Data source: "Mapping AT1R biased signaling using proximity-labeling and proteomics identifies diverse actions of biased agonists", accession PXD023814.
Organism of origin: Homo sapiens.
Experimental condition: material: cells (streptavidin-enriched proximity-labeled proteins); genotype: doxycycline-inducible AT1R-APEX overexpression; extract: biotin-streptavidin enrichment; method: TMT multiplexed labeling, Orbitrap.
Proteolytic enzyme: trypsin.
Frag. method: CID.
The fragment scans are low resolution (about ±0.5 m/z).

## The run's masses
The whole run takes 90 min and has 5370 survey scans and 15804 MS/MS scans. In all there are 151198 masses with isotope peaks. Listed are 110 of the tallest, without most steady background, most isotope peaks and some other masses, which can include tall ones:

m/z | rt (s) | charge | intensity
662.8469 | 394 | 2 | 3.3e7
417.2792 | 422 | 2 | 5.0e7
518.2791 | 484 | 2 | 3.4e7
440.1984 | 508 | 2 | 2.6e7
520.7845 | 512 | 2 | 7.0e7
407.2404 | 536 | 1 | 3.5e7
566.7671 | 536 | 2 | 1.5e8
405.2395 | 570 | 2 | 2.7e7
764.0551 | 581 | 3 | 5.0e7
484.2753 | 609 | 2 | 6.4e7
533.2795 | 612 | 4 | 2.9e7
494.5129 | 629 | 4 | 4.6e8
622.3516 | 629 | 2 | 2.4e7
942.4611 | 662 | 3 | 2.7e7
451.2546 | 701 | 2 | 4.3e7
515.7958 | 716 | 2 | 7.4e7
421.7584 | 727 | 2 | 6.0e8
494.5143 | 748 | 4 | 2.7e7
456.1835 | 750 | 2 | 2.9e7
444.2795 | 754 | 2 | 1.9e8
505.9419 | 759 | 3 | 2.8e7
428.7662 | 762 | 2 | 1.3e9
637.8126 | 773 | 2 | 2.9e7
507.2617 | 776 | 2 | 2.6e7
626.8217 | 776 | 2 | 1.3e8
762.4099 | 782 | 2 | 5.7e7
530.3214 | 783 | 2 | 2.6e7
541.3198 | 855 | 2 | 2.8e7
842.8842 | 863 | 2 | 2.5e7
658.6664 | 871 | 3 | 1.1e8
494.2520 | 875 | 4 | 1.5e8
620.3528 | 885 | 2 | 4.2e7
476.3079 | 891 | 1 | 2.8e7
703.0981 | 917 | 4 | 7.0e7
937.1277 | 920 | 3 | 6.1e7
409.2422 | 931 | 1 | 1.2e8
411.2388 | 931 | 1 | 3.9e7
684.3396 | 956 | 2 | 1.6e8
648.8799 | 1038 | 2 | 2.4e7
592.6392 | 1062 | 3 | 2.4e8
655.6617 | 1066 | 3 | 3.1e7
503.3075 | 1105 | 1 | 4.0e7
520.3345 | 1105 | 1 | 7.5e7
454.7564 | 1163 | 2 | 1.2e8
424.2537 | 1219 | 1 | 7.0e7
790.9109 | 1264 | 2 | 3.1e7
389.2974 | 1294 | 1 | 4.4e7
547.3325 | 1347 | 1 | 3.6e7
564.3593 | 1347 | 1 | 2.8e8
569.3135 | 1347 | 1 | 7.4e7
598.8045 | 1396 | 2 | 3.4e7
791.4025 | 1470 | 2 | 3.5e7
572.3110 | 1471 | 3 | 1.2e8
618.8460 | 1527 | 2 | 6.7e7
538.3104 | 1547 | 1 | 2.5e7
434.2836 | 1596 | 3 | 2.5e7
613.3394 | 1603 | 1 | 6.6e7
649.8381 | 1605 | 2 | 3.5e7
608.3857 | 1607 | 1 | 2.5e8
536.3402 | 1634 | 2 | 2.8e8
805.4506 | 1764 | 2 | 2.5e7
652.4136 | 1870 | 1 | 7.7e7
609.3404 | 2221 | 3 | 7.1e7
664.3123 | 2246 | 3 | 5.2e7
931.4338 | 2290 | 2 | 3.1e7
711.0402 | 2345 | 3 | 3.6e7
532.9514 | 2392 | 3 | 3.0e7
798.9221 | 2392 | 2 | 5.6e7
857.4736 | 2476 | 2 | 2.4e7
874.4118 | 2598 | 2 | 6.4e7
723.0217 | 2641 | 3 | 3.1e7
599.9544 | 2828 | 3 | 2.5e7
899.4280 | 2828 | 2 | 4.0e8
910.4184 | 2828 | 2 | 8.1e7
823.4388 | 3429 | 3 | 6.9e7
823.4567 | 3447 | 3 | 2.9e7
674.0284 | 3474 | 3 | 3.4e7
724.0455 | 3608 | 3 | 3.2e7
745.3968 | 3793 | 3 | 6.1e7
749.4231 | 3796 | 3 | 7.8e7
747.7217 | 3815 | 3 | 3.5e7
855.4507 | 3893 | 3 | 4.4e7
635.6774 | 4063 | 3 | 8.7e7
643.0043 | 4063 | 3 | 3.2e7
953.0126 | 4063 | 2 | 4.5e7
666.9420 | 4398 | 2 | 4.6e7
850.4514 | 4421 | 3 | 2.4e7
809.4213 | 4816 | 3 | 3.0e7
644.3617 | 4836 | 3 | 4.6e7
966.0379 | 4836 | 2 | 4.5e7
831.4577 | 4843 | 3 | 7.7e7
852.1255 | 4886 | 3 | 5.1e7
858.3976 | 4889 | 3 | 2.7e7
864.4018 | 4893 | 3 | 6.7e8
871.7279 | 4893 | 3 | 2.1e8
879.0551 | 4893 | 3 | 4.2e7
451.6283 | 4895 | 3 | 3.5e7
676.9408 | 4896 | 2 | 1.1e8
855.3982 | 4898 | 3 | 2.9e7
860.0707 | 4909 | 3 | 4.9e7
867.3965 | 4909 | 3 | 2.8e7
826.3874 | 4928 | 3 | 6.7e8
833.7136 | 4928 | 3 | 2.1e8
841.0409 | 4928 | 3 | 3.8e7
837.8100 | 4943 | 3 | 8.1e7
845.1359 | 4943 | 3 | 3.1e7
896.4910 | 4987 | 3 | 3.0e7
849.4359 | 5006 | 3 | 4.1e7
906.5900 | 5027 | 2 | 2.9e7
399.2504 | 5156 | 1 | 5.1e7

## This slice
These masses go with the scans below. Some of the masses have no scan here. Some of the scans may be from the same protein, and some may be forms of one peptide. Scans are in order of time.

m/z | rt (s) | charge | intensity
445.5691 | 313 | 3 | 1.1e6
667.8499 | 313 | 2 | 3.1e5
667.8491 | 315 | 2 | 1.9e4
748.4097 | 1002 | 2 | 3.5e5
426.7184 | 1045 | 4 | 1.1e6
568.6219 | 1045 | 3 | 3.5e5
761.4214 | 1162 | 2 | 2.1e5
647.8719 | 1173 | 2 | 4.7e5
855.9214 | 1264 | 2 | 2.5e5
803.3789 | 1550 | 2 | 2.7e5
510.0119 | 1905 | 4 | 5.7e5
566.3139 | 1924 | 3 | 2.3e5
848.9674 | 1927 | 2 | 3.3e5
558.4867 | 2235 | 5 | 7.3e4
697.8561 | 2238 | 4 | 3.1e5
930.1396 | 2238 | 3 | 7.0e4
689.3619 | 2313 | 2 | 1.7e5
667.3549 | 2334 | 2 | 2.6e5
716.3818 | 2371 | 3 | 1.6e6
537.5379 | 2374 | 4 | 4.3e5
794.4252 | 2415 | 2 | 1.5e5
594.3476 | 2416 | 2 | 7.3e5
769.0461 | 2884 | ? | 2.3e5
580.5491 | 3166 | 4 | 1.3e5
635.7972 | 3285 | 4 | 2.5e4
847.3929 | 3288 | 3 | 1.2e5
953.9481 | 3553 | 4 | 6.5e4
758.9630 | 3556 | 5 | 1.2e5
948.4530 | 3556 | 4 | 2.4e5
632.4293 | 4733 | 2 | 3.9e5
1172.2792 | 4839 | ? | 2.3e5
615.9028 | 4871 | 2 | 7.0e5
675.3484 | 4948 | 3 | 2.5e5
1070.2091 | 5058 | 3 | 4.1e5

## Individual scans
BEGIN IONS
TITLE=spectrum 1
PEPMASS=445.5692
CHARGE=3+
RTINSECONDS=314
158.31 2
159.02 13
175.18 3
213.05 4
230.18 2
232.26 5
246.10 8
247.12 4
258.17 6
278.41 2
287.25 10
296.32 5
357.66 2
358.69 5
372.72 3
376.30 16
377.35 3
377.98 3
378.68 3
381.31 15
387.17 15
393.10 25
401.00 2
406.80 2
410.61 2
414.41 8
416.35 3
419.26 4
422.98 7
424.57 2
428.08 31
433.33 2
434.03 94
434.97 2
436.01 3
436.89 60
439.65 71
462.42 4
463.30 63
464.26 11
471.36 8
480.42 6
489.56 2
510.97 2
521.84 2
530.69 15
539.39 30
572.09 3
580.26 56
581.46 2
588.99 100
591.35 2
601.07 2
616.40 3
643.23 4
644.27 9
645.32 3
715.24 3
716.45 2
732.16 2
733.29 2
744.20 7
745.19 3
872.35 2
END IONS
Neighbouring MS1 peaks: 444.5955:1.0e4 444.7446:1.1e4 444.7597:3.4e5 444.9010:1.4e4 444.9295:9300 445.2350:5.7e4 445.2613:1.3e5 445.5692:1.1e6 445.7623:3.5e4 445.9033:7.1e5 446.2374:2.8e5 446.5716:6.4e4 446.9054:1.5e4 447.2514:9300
Candidate: SAVGHEYQSK(+229.16)
Confidence: 99%
Competing matches: none
Source protein: Src substrate cortactin (CTTN, Q14247)
Marked peaks: b2 (159.02) | y2^2 (232.26) | b3 (258.17) | a4 or y3-18^2 (287.25) | y3^2 (296.32) | b7^2 (372.72) | y1 (376.30) | y1 iso1 (377.35) | y8-18^3 or y8-17^3 (387.17) | y8^3 (393.10) | b8^2 (436.89) | precursor-18^3 (439.65) | y2 (463.30) | y2 iso1 (464.26) | b9-18^2 (471.36) | b9^2 (480.42) | y6^2 (510.97) | y7-17^2 or y7-18^2 (530.69) | y7^2 (539.39) | y8^2 (588.99) | b8 (872.35)

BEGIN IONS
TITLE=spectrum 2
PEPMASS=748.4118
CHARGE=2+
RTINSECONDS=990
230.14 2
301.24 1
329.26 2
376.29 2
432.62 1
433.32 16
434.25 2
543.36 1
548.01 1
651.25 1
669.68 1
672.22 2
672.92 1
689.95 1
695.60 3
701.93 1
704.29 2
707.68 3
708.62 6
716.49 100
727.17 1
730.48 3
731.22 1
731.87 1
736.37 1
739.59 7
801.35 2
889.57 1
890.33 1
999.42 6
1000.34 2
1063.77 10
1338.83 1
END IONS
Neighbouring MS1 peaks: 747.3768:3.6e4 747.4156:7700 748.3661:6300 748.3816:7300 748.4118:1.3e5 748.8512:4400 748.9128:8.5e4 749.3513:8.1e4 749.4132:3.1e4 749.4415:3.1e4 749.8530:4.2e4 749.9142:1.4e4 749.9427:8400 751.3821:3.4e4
Candidate: no peptide assigned

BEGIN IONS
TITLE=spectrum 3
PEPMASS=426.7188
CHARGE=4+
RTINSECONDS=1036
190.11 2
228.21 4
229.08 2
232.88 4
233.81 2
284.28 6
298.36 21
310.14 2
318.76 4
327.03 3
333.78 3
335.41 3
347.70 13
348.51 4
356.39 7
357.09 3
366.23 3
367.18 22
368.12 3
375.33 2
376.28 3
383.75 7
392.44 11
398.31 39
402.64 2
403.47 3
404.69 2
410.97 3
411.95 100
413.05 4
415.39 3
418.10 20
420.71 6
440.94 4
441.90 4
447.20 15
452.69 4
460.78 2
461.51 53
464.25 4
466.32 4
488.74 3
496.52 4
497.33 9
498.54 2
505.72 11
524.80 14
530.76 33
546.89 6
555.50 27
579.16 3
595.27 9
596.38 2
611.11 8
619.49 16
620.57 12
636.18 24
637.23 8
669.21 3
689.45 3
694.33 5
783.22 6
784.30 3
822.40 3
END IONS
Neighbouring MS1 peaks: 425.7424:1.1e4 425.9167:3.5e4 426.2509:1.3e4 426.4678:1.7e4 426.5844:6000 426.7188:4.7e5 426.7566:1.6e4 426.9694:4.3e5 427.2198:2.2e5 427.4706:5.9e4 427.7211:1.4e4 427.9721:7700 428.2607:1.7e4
Candidate: (+229.16)-HVEVQVFGDHHGN
Confidence: 99%
Competing matches: none
Source protein: Methylcrotonoyl-CoA carboxylase subunit alpha, mitochondrial (MCCC1, Q96RQ3)
Marked peaks: y2 (190.11) | b3^2 (298.36) | y6^2 (318.76) | y3 (327.03) | b4^2 (347.70) | b1 (367.18) | b1 iso1 (368.12) | y7^2 (392.44) | b5^2 (411.95) | y4-17 (447.20) | b6^2 (461.51) | y4 (464.25) | b2 (466.32) | y9^2 or b11^3 (505.72) | b12^3 (524.80) | y10^2 (555.50) | y5 (579.16) | b3 (595.27) | b3 iso1 (596.38) | y11^2 (619.49) | y6 (636.18) | y6 iso1 (637.23) | b4 (694.33) | y7 (783.22) | y7 iso1 (784.30) | b5 (822.40)

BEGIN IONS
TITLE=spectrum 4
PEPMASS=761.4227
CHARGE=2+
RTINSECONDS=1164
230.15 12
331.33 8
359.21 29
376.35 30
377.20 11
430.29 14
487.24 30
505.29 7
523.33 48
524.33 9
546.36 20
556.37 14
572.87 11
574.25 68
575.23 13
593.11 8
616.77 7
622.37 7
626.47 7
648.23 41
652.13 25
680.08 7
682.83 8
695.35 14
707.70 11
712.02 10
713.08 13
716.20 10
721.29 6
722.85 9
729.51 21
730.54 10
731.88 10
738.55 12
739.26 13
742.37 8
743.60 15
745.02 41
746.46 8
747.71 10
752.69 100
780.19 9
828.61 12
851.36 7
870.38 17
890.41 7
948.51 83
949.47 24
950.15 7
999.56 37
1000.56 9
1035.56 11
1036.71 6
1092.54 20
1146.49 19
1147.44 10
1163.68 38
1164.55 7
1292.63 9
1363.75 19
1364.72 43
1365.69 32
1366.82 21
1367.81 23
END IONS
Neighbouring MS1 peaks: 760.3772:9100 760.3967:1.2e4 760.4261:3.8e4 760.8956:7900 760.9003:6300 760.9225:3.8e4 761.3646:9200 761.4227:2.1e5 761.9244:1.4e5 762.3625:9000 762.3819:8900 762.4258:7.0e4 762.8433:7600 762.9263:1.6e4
Candidate: (+229.16)-EAGSPAQEFK(+229.16)
Confidence: 99%
Competing matches: none
Source protein: Protein PRRC2B (PRRC2B, Q5JSZ5)
Marked peaks: a1 (331.33) | b1 (359.21) | y1 (376.35) | y1 iso1 (377.20) | b2 (430.29) | b3 (487.24) | y2-18 (505.29) | y2 (523.33) | y2 iso1 (524.33) | a4 (546.36) | b4-18 (556.37) | b4 (574.25) | b4 iso1 (575.23) | b6 (742.37) | precursor-18^2 (752.69) | y5 (851.36) | b7 (870.38) | y6 (948.51) | y6 iso1 (949.47) | b8 (999.56) | b8 iso1 (1000.56) | y7 (1035.56) | y7 iso1 (1036.71) | y8 (1092.54) | b9 (1146.49) | b9 iso1 (1147.44) | y9 (1163.68) | y9 iso1 (1164.55)

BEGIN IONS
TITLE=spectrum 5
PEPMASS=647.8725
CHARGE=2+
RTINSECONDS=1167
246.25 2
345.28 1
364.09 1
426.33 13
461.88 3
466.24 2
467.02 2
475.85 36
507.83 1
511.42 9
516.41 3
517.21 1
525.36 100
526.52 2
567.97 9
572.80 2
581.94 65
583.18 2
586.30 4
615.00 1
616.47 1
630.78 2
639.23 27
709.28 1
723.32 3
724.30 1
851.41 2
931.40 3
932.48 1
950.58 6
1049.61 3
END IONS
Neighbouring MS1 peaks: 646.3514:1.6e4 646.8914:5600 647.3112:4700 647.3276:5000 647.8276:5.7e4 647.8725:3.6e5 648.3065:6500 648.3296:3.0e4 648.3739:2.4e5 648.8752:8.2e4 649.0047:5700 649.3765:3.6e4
Candidate: (+229.16)-IQDHQVVIN
Confidence: 99%
Competing matches: none
Source protein: Protein enabled homolog (ENAH, Q8N8S7)
Marked peaks: y2 (246.25) | y3 (345.28) | b5^2 or y4-18 (426.33) | b6^2 (475.85) | b7^2 (525.36) | b8^2 (581.94) | b3 (586.30) | b4 (723.32) | b4 iso1 (724.30) | b5 (851.41) | b6 (950.58) | b7 (1049.61)

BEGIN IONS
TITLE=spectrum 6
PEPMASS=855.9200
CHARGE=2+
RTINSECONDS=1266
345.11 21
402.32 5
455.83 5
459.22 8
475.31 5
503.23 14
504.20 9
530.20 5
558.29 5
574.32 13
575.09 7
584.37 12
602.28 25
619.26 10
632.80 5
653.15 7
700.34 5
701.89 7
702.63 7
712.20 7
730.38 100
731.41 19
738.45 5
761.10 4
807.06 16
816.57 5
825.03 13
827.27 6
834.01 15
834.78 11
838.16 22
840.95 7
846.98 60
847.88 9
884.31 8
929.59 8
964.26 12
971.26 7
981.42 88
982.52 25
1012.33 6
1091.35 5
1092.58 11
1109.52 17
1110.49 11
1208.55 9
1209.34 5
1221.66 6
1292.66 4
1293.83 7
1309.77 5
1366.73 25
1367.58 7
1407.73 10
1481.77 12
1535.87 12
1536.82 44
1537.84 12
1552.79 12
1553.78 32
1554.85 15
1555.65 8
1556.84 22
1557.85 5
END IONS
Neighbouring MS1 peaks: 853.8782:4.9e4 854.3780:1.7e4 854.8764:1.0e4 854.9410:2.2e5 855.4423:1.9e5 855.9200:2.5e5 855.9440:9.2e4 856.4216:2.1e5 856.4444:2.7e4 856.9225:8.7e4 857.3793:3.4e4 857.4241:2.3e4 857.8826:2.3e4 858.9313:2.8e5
Candidate: (+229.16)-DGTVQPGSSYWER
Confidence: 99%
Competing matches: none
Source protein: Immunoglobulin superfamily member 3 (IGSF3, O75054)
Marked peaks: b1 (345.11) | b2 (402.32) | a3 (475.31) | b3 (503.23) | a4 (574.32) | b4-18 (584.37) | b4 (602.28) | y4 (653.15) | b5 (730.38) | b5 iso1 (731.41) | y6 (827.27) | precursor-18^2 (846.98) | y7 (884.31) | y8 (981.42) | y8 iso1 (982.52) | y9 (1109.52) | y9 iso1 (1110.49) | y10 (1208.55) | b10 (1221.66) | y11-17 (1292.66) | y12 (1366.73) | y12 iso1 (1367.58) | b11 (1407.73) | b12 (1536.82) | b12 iso1 (1537.84)

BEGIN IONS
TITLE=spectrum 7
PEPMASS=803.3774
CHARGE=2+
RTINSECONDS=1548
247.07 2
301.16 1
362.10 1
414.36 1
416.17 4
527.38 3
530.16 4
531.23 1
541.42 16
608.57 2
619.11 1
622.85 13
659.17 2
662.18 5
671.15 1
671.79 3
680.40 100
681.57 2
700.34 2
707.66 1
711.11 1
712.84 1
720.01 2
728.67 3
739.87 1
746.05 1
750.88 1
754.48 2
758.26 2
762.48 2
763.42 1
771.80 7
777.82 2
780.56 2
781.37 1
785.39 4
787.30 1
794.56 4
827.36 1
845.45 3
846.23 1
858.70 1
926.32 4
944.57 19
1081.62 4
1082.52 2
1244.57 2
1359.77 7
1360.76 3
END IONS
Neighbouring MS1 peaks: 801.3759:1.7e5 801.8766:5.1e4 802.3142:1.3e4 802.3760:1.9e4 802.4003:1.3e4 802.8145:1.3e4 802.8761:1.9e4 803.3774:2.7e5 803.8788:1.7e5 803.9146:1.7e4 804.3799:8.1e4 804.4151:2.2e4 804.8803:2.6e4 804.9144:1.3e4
Candidate: (+229.16)-QGDEVSVHYDPM
Confidence: 99%
Competing matches: none
Source protein: Methylcrotonoyl-CoA carboxylase subunit alpha, mitochondrial (MCCC1, Q96RQ3)
Marked peaks: y2 (247.07) | b3 (530.16) | b3 iso1 (531.23) | b8^2 (541.42) | b9^2 (622.85) | y5 (662.18) | b10^2 (680.40) | precursor-18^2 (794.56) | b6 (845.45) | b7-18 (926.32) | b7 (944.57) | b8 (1081.62) | b8 iso1 (1082.52) | b9 (1244.57) | b10 (1359.77) | b10 iso1 (1360.76)

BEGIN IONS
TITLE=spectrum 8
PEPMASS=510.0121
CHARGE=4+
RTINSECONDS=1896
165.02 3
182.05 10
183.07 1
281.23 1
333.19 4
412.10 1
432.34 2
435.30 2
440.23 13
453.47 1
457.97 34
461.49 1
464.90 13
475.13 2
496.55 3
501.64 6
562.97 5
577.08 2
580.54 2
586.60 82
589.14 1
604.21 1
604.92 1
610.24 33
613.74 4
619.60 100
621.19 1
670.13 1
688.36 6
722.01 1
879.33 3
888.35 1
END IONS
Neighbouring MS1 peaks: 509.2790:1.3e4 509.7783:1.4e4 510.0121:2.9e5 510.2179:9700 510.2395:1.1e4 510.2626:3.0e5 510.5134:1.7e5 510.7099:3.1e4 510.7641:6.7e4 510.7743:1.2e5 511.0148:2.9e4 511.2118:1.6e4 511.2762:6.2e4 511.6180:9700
Candidate: (+229.16)-HVEVQVFGDHHGNAVY
Confidence: 75%
Competing matches: none
Source protein: Methylcrotonoyl-CoA carboxylase subunit alpha, mitochondrial (MCCC1, Q96RQ3), if the peptide is right
Marked peaks: y1 (182.05) | b14^3 (586.60) | b15^3 (619.60) | b14^2 (879.33)

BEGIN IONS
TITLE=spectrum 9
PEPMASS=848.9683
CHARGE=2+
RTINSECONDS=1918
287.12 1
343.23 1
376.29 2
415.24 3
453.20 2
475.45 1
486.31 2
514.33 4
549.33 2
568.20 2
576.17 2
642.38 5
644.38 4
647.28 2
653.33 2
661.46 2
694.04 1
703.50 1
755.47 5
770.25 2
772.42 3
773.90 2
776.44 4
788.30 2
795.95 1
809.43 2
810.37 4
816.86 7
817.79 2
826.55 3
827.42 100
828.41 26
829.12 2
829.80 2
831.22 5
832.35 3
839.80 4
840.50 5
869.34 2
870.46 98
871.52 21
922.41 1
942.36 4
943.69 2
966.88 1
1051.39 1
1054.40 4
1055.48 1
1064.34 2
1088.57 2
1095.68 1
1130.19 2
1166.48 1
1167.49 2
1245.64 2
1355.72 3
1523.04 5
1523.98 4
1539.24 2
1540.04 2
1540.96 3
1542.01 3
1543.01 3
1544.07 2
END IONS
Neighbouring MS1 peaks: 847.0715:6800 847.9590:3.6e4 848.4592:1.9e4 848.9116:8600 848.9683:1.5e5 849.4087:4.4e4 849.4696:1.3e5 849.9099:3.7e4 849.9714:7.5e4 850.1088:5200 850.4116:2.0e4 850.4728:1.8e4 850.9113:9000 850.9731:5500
Candidate: (+229.16)-GQVQLDPQALQDR
Confidence: 99%
Competing matches: none
Source protein: Breakpoint cluster region protein (BCR, P11274)
Marked peaks: b2 (415.24) | a3 (486.31) | b3 (514.33) | b4 (642.38) | b5 (755.47) | y7-18 (809.43) | y7-17 (810.37) | y7 (827.42) | y7 iso1 (828.41) | b6 (870.46) | b6 iso1 (871.52) | y8 (942.36)

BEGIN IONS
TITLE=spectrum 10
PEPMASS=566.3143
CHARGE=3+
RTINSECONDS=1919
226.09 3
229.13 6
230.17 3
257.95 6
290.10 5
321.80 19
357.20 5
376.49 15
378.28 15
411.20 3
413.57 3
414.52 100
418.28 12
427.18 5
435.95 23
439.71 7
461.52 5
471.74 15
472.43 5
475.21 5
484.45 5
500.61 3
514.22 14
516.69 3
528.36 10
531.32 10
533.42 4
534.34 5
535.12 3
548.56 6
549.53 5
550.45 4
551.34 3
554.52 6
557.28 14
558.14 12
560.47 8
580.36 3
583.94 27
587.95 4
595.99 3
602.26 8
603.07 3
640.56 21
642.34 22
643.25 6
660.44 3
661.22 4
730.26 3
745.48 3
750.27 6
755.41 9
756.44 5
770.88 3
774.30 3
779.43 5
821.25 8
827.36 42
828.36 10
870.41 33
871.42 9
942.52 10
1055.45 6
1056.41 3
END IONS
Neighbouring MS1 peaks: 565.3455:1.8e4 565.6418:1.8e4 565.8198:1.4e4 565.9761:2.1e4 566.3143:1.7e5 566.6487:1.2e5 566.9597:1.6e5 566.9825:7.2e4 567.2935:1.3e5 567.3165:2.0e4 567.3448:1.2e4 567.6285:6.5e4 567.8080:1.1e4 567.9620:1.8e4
The same neutral mass as scan 9, in a different charge state and at about the same time. Recurring here: that scan's b4, b5, b6, y7 and y8.
Candidate: (+229.16)-GQVQLDPQALQDR
Confidence: 99%
Competing matches: none
Source protein: Breakpoint cluster region protein (BCR, P11274)
Marked peaks: y2 (290.10) | b4^2 (321.80) | b5^2 (378.28) | y7^2 (414.52) | y3 (418.28) | b6^2 (435.95) | y8^2 (471.74) | b3 or y4-17 (514.22) | y9^2 (528.36) | y4 (531.32) | precursor-18^3 (560.47) | b9^2 (583.94) | y5 (602.26) | y5 iso1 (603.07) | b10^2 (640.56) | b4 (642.34) | b4 iso1 (643.25) | y6 (730.26) | b5 (755.41) | b5 iso1 (756.44) | y7 (827.36) | y7 iso1 (828.36) | b6 (870.41) | b6 iso1 (871.42) | y8 (942.52) | y9 (1055.45) | y9 iso1 (1056.41)

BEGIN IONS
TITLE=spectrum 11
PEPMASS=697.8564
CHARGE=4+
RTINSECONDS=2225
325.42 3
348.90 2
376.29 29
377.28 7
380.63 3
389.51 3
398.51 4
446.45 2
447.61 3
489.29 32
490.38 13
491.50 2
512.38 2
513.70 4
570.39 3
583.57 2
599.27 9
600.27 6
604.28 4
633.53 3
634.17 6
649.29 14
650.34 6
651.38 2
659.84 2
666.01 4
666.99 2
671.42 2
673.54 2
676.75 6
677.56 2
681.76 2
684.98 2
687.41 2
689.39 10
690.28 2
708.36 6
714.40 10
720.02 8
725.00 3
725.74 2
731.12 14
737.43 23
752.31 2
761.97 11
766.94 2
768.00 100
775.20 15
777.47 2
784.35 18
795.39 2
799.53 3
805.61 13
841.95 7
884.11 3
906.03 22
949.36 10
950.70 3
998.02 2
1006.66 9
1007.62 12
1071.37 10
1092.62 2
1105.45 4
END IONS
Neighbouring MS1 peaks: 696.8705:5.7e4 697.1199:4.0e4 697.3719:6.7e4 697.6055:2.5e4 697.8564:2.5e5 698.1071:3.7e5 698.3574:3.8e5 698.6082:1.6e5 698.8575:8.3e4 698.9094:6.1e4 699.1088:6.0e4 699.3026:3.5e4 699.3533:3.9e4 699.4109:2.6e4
Candidate: (+229.16)-AAAGVPVVEGYHGEDQSDQC(+57.02)LK(+229.16)
Confidence: 99%
Competing matches: none
Source protein: Methylcrotonoyl-CoA carboxylase subunit alpha, mitochondrial (MCCC1, Q96RQ3)
Marked peaks: y1 (376.29) | y1 iso1 (377.28) | y2 (489.29) | y2 iso1 (490.38) | b5 (599.27) | y3 (649.29) | y3 iso1 (650.34) | b14^2 (784.35) | b7 (795.39) | b17^2 (949.36) | b18^2 (1006.66)

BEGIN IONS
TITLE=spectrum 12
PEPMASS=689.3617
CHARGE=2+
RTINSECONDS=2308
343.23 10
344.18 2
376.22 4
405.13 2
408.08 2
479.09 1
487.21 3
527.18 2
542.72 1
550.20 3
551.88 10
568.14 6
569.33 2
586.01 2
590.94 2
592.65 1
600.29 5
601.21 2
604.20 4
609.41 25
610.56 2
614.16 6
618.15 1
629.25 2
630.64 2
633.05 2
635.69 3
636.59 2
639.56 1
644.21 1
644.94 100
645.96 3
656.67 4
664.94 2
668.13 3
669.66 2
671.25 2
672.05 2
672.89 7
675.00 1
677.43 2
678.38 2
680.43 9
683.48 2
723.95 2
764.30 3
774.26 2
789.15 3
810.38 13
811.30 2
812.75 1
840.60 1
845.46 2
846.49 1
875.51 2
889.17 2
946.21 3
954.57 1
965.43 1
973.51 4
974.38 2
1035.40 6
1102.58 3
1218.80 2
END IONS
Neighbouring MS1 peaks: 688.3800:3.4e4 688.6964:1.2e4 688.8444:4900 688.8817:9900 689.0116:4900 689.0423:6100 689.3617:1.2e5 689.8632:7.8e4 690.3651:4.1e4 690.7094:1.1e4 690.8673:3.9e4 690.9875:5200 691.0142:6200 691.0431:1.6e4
Candidate: (+229.16)-LPSSPVYEDAA
Confidence: 99%
Competing matches: none
Source protein: Src substrate cortactin (CTTN, Q14247)
Marked peaks: b1 (343.23) | y5-18 (550.20) | y5 (568.14) | y5 iso1 (569.33) | precursor-18^2 (680.43) | y7 (764.30) | b6 (810.38) | b6 iso1 (811.30) | b7 (973.51) | b7 iso1 (974.38) | y10 (1035.40) | b8 (1102.58)

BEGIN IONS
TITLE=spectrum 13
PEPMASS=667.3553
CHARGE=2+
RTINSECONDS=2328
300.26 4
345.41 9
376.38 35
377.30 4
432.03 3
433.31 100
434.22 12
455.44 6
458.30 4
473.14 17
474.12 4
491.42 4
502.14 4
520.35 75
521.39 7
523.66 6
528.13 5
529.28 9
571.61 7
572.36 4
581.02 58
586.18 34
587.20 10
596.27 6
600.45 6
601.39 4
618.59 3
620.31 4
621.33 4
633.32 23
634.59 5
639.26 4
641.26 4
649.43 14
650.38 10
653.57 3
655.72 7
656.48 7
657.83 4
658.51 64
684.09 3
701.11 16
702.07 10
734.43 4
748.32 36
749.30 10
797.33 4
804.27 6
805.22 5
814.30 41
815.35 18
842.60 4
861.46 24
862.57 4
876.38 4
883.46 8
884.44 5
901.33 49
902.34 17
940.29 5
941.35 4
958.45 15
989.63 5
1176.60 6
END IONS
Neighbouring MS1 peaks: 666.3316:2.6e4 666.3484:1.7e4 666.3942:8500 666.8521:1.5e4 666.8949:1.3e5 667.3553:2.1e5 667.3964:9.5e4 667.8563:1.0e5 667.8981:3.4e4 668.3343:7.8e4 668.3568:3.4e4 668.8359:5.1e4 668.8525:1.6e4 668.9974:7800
Candidate: (+42.01)-MNGQLDLSGK(+229.16)
Confidence: 99%
Competing matches: none
Source protein: Protein TFG (TFG, Q92734)
Marked peaks: y1 (376.38) | y1 iso1 (377.30) | y2 (433.31) | y2 iso1 (434.22) | b4 (473.14) | b4 iso1 (474.12) | y3 (520.35) | y3 iso1 (521.39) | y9^2 (581.02) | b5 (586.18) | b5 iso1 (587.20) | y4 (633.32) | precursor-18^2 (658.51) | b6-17 (684.09) | b6 (701.11) | y5 (748.32) | y5 iso1 (749.30) | b7-17 (797.33) | b7 (814.30) | b7 iso1 (815.35) | y6 (861.46) | y6 iso1 (862.57) | b8-18 (883.46) | b8 (901.33) | b8 iso1 (902.34) | b9-18 (940.29) | b9 (958.45) | y7 (989.63)

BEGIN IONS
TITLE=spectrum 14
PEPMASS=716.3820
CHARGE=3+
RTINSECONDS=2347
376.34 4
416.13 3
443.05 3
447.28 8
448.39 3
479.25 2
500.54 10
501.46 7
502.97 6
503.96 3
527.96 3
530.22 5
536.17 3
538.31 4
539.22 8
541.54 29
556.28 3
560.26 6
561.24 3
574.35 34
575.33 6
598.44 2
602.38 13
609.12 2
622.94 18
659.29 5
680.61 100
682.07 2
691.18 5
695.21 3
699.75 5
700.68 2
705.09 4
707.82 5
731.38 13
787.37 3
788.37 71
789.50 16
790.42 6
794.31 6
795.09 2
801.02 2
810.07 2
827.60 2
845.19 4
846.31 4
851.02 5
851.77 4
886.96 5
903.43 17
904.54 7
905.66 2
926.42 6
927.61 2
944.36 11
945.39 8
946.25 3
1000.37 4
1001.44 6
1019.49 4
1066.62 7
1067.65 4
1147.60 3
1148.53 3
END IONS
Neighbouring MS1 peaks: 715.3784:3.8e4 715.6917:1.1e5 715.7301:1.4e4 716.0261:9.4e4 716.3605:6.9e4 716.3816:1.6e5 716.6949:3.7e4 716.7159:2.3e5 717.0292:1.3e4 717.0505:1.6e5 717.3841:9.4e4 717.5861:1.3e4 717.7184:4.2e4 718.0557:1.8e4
Relative to scan 7, this peptide measures about 541.38 Da heavier. Shared peaks include scan 7's b3, b7, b8^2, b9^2 and b10^2. Moved by the same mass: that scan's y2 to 788.37 (y5 here).
Candidate: (+229.16)-QGDEVSVHYDPMIAK(+229.16)
Confidence: 99%
Competing matches: none
Source protein: Methylcrotonoyl-CoA carboxylase subunit alpha, mitochondrial (MCCC1, Q96RQ3)
Marked peaks: y2 (447.28) | y2 iso1 (448.39) | b3 (530.22) | b8^2 (541.54) | y3 (560.26) | y3 iso1 (561.24) | y8^2 (602.38) | b9^2 (622.94) | b4 (659.29) | b10^2 (680.61) | y5 (788.37) | y5 iso1 (789.50) | b12^2 (794.31) | y6 (903.43) | y6 iso1 (904.54) | b7-18 (926.42) | b7-18 iso1 (927.61) | b7 (944.36) | b7 iso1 (945.39)

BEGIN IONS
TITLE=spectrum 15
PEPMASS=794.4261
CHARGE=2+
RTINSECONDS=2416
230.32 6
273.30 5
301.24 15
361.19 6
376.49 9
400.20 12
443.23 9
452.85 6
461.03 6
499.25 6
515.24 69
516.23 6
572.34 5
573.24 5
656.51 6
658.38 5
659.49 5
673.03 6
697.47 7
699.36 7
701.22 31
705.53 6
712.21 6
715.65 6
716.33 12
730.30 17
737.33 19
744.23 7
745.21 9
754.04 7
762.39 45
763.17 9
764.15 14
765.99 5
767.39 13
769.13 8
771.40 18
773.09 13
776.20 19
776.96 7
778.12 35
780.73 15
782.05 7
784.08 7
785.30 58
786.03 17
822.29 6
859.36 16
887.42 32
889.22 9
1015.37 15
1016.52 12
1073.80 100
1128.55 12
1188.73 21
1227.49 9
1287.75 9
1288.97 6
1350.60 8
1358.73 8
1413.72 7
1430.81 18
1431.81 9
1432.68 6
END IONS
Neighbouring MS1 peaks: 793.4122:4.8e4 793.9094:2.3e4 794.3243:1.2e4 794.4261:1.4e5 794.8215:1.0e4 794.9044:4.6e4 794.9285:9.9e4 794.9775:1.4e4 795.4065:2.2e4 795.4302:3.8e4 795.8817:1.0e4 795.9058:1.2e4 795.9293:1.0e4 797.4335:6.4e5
Candidate: (+229.16)-AVDGEWQIVGER
Confidence: 99%
Competing matches: none
Source protein: Immunoglobulin superfamily member 3 (IGSF3, O75054)
Marked peaks: a1 (273.30) | b1 (301.24) | y3 (361.19) | b2 (400.20) | y4-17 (443.23) | b3 (515.24) | b3 iso1 (516.23) | b4 (572.34) | y6 or b5 (701.22) | precursor-18^2 (785.30) | a6 (859.36) | y7 (887.42) | b7 (1015.37) | y9 (1073.80) | b8 (1128.55) | y10 (1188.73) | b9 (1227.49) | y11 (1287.75) | b11 (1413.72)

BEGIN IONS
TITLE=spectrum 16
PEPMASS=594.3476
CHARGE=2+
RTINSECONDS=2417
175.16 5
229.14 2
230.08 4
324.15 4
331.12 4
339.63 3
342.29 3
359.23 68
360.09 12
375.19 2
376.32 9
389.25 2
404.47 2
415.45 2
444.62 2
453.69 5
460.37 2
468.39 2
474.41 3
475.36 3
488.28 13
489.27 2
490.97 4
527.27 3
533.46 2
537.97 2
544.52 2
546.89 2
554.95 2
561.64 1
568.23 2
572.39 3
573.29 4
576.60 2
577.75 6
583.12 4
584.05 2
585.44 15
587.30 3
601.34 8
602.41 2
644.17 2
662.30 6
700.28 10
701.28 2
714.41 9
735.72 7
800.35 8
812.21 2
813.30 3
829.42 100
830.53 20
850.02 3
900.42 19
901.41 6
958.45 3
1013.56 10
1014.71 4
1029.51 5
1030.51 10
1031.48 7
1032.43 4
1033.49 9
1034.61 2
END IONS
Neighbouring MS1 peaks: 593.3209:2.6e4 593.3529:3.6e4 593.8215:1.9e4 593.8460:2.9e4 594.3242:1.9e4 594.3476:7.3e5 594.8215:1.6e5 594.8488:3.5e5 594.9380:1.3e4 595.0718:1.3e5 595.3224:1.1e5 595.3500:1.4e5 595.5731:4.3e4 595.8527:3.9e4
Candidate: (+229.16)-EELIDAIR
Confidence: 75%
Competing matches: (+229.16)-EEIIDAIR, 20%
The sequence fits with Ile and with Leu.
Source protein: Protein enabled homolog (ENAH, Q8N8S7) (or a close relative)
Marked peaks (best match): y1 (175.16) | a1 (331.12) | y3 or b1 (359.23) | a2 (460.37) | y4 (474.41) | b2 (488.28) | b2 iso1 (489.27) | a3 (573.29) | precursor-18^2 (585.44) | y5 (587.30) | b3 (601.34) | b3 iso1 (602.41) | y6 (700.28) | y6 iso1 (701.28) | b4 (714.41) | y7 (829.42) | y7 iso1 (830.53) | b6 (900.42) | b6 iso1 (901.41) | b7 (1013.56) | b7 iso1 (1014.71)

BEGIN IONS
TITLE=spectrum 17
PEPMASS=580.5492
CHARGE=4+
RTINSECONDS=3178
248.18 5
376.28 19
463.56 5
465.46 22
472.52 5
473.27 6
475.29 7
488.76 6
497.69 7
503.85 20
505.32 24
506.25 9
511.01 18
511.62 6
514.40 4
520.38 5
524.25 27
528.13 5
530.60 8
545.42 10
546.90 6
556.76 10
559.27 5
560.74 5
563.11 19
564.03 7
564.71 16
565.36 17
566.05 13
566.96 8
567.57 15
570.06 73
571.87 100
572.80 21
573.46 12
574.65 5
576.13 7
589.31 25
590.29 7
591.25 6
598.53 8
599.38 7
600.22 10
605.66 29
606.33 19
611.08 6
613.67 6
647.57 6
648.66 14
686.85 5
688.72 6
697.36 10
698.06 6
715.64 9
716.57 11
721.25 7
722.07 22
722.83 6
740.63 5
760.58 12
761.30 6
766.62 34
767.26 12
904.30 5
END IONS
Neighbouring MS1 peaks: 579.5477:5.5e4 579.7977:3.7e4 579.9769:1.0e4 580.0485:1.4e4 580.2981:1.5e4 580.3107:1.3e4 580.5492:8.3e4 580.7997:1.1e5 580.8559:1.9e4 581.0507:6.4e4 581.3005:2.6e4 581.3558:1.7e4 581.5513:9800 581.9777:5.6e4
Candidate: no confident match

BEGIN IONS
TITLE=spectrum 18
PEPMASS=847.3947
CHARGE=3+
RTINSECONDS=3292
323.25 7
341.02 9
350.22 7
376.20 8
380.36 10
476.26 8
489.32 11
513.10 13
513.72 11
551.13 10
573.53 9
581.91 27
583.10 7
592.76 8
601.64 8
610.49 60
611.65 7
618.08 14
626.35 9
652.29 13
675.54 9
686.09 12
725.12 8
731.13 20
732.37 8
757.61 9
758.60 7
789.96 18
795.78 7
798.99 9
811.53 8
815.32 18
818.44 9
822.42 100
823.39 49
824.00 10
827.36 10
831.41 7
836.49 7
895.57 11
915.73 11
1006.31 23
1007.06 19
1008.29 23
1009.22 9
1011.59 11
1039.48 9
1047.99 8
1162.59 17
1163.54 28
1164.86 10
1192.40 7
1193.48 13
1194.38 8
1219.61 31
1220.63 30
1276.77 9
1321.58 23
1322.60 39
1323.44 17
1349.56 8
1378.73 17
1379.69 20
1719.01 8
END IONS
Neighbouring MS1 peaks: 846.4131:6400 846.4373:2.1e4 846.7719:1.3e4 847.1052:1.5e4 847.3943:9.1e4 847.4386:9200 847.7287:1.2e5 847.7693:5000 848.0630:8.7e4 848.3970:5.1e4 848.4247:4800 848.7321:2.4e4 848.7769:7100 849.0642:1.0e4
Candidate: (+229.16)-C(+57.02)VELDC(+57.02)WEGPGGEPVIYHGH
Confidence: 99%
Competing matches: none
Source protein: 1-phosphatidylinositol 4,5-bisphosphate phosphodiesterase delta-3 (PLCD3, Q8N3E9)
Marked peaks: y3 (350.22) | y8^2 (476.26) | b2 (489.32) | y4 (513.10) | y11^2 (581.91) | y12^2 (610.49) | b3 (618.08) | y5 (626.35) | y6 (725.12) | b12^2 (795.78) | a5 (818.44) | y7 (822.42) | y7 iso1 (823.39) | b6 (1006.31) | y9 (1008.29) | y9 iso1 (1009.22) | y11 (1162.59) | b18^2 (1164.86) | b7 (1192.40) | b19^2 (1193.48) | y12 (1219.61) | y12 iso1 (1220.63) | b8 (1321.58) | b9 (1378.73)

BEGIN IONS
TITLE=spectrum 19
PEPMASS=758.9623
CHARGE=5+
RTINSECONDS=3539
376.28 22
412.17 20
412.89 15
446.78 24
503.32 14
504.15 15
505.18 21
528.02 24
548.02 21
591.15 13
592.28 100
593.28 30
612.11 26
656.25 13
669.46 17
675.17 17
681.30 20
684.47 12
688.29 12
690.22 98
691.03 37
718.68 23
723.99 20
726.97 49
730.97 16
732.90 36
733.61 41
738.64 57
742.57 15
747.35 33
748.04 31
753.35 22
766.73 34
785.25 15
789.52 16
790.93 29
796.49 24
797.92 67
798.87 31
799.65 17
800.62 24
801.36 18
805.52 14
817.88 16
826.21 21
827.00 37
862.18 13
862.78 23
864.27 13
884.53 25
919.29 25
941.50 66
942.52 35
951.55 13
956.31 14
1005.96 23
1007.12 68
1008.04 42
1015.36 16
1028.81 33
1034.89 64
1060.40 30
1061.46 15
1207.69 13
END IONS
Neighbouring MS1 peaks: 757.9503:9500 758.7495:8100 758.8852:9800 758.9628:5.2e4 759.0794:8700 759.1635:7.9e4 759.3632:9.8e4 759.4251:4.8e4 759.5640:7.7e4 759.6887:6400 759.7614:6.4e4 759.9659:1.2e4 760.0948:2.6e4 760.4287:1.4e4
Candidate: (+229.16)-ASAGHAVSIAQDDAGADDWETDPDFVNDVSEK(+229.16)
Confidence: 99%
Competing matches: none
Source protein: Src substrate cortactin (CTTN, Q14247)
Marked peaks: y1 (376.28) | b7^2 (412.17) | y2 (505.18) | b10^2 (548.02) | y3 (592.28) | y3 iso1 (593.28) | b11^2 (612.11) | b12^2 (669.46) | b13^2 (726.97) | y11^2 (747.35) | b15^2 (790.93) | y12^2 (797.92) | b7-18 (805.52) | b18^2 (941.50) | b19^2 (1034.89)

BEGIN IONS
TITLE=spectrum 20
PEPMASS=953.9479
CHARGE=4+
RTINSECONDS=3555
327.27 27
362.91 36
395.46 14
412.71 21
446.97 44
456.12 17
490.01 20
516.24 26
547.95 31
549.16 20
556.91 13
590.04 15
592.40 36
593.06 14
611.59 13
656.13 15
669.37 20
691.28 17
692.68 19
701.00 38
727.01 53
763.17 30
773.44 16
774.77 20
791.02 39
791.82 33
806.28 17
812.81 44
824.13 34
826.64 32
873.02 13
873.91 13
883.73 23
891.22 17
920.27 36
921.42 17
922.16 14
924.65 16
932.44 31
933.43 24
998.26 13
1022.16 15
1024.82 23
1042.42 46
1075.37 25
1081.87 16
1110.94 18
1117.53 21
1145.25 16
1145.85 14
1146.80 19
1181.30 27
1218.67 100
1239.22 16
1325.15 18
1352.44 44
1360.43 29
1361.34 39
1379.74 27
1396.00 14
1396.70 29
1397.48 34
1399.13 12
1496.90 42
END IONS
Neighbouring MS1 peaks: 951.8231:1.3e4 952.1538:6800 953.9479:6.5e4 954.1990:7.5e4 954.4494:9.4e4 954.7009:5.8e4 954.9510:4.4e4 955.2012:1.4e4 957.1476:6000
Compared with scan 19, this peptide measures about 21.99 Da heavier. The peaks in common include that scan's b10^2, b12^2, b13^2, b15^2 and y3.
Candidate: (+229.16)-ASAGHAVSIAQDDAGADDWETDPDFVNDVSEK(+229.16) and a sodium ion in place of a proton (+21.982 Da), position not fixed by the fragments
Confidence: 90%
Competing matches: none
Source protein: Src substrate cortactin (CTTN, Q14247)
Marked peaks: b5^2 (327.27) | b6^2 (362.91) | b8^2 (456.12) | b4 (516.24) | b10^2 (547.95) | y3 (592.40) | b12^2 (669.37) | y4 (691.28) | b13^2 (727.01) | b15^2 (791.02) | y5 (806.28) | b16^2 (826.64) | b17^2 (883.73) | y6 (920.27) | y6 iso1 (921.42) | y16^2 (1081.87) | y18^2 (1145.85) | y19^2 (1181.30) | y22^2 (1360.43) | y23^2 (1396.00) | b25^2 (1397.48)

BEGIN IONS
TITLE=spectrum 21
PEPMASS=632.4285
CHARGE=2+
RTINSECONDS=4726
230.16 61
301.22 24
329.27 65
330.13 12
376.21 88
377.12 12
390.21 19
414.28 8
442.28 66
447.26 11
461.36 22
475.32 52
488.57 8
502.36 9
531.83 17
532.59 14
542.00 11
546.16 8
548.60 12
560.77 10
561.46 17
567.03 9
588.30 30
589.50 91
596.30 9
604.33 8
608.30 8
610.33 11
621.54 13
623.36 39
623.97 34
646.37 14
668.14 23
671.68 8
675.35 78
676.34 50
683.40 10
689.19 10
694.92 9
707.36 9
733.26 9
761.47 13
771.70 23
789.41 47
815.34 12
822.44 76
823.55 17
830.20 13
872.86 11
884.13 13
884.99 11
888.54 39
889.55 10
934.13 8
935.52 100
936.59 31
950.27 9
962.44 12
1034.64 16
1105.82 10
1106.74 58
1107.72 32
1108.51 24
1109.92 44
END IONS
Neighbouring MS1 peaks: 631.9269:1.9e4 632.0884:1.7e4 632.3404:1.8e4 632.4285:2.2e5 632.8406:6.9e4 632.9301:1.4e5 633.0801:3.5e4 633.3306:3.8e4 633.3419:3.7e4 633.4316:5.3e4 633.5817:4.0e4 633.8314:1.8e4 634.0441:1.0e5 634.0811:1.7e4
Candidate: (+229.16)-VLFSLVK(+229.16)
Confidence: 99%
Competing matches: none
Source protein: Cullin-7 (CUL7, Q14999)
Marked peaks: a1 (301.22) | b1 (329.27) | y1 (376.21) | y1 iso1 (377.12) | a2 (414.28) | b2 (442.28) | y2 (475.32) | y3 (588.30) | b3 (589.50) | precursor-18^2 (623.36) | y4 (675.35) | a5 (761.47) | b5 (789.41) | y5 (822.44) | y5 iso1 (823.55) | b6 (888.54) | b6 iso1 (889.55) | y6 (935.52) | y6 iso1 (936.59)

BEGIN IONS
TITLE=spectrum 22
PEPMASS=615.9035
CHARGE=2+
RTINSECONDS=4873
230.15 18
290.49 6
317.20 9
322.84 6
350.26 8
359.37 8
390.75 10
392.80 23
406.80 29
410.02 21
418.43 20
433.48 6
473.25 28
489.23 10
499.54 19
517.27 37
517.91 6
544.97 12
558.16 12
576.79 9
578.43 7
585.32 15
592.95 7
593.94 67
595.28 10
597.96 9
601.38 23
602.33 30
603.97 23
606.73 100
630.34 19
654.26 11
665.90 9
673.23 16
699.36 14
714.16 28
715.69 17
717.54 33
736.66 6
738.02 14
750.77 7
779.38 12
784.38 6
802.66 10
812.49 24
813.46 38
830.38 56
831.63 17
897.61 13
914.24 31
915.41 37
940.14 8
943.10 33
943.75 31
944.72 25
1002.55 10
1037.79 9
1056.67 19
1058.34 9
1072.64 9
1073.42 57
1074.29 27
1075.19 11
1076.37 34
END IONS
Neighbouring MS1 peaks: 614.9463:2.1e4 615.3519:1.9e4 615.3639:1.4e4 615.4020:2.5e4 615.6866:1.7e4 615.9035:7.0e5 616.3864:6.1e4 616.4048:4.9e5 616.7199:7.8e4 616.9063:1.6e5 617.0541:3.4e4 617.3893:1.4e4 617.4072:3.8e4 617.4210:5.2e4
Candidate: (+229.16)-STVLSLLLR
Confidence: 99%
Competing matches: none
Source protein: ATP-binding cassette sub-family B member 10, mitochondrial (ABCB10, Q9NRK6)
Marked peaks: b1 (317.20) | b2 (418.43) | a3 (489.23) | b3 (517.27) | y5 (601.38) | precursor-18^2 (606.73) | b4 (630.34) | b5-18 (699.36) | b5 (717.54) | b6-18 (812.49) | y7 (813.46) | b6 (830.38) | y8-17 (897.61) | y8 (914.24) | b7 (943.75) | b8 (1056.67)

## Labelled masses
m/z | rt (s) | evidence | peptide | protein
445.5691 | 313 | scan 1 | SAVGHEYQSK(+229.16) | CTTN
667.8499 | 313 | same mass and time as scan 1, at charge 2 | SAVGHEYQSK(+229.16) | CTTN
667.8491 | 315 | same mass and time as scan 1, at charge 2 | SAVGHEYQSK(+229.16) | CTTN
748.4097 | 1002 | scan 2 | unknown | -
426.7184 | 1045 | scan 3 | (+229.16)-HVEVQVFGDHHGN | MCCC1
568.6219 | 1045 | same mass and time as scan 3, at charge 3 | (+229.16)-HVEVQVFGDHHGN | MCCC1
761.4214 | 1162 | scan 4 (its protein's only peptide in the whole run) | (+229.16)-EAGSPAQEFK(+229.16) | PRRC2B (rests on one peptide)
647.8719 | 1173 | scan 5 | (+229.16)-IQDHQVVIN | ENAH
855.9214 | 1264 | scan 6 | (+229.16)-DGTVQPGSSYWER | IGSF3
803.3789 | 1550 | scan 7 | (+229.16)-QGDEVSVHYDPM | MCCC1
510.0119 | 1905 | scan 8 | (+229.16)-HVEVQVFGDHHGNAVY (uncertain) | MCCC1, if the peptide is right
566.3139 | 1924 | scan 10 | (+229.16)-GQVQLDPQALQDR | BCR
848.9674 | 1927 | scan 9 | (+229.16)-GQVQLDPQALQDR | BCR
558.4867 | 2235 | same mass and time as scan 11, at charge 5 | (+229.16)-AAAGVPVVEGYHGEDQSDQC(+57.02)LK(+229.16) | MCCC1
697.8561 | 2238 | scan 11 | (+229.16)-AAAGVPVVEGYHGEDQSDQC(+57.02)LK(+229.16) | MCCC1
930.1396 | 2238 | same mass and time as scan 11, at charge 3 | (+229.16)-AAAGVPVVEGYHGEDQSDQC(+57.02)LK(+229.16) | MCCC1
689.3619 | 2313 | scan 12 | (+229.16)-LPSSPVYEDAA | CTTN
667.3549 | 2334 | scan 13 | (+42.01)-MNGQLDLSGK(+229.16) | TFG
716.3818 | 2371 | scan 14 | (+229.16)-QGDEVSVHYDPMIAK(+229.16) | MCCC1
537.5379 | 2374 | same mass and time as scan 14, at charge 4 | (+229.16)-QGDEVSVHYDPMIAK(+229.16) | MCCC1
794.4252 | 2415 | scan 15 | (+229.16)-AVDGEWQIVGER | IGSF3
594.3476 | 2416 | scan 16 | (+229.16)-EELIDAIR (I or L uncertain) | ENAH (or a close relative)
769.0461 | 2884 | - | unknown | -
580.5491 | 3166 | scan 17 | unknown | -
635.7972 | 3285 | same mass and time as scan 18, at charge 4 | (+229.16)-C(+57.02)VELDC(+57.02)WEGPGGEPVIYHGH | PLCD3
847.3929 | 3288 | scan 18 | (+229.16)-C(+57.02)VELDC(+57.02)WEGPGGEPVIYHGH | PLCD3
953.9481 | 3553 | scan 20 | (+229.16)-ASAGHAVSIAQDDAGADDWETDPDFVNDVSEK(+229.16) with a sodium ion in place of a proton (+21.982 Da) (unlocalised) | CTTN
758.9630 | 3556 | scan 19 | (+229.16)-ASAGHAVSIAQDDAGADDWETDPDFVNDVSEK(+229.16) | CTTN
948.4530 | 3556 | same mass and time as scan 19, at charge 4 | (+229.16)-ASAGHAVSIAQDDAGADDWETDPDFVNDVSEK(+229.16) | CTTN
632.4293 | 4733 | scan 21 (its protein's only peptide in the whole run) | (+229.16)-VLFSLVK(+229.16) | CUL7 (rests on one peptide)
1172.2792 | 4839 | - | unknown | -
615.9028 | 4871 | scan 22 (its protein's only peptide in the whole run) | (+229.16)-STVLSLLLR | ABCB10 (rests on one peptide)
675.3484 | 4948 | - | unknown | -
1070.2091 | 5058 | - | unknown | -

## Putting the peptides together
- Scans 1, 12, 19 and 20: 3 peptides of Src substrate cortactin (CTTN, Q14247). These scans cover residues 4-35, 98-107 and 415-425 of its 550 residues.
- Scans 3, 7, 11 and 14: 4 peptides of Methylcrotonoyl-CoA carboxylase subunit alpha, mitochondrial (MCCC1, Q96RQ3). These scans cover residues 171-192, 255-267 and 422-436 of its 725 residues. Scan 8 may belong here too.
- Scans 5 and 16: 2 peptides of Protein enabled homolog (ENAH, Q8N8S7). These scans cover residues 53-61 and 575-582 of its 591 residues. 1 of the peptides could also come from a close relative.
- Scans 6 and 15: 2 peptides of Immunoglobulin superfamily member 3 (IGSF3, O75054). These scans cover residues 466-478 and 519-530 of its 1194 residues.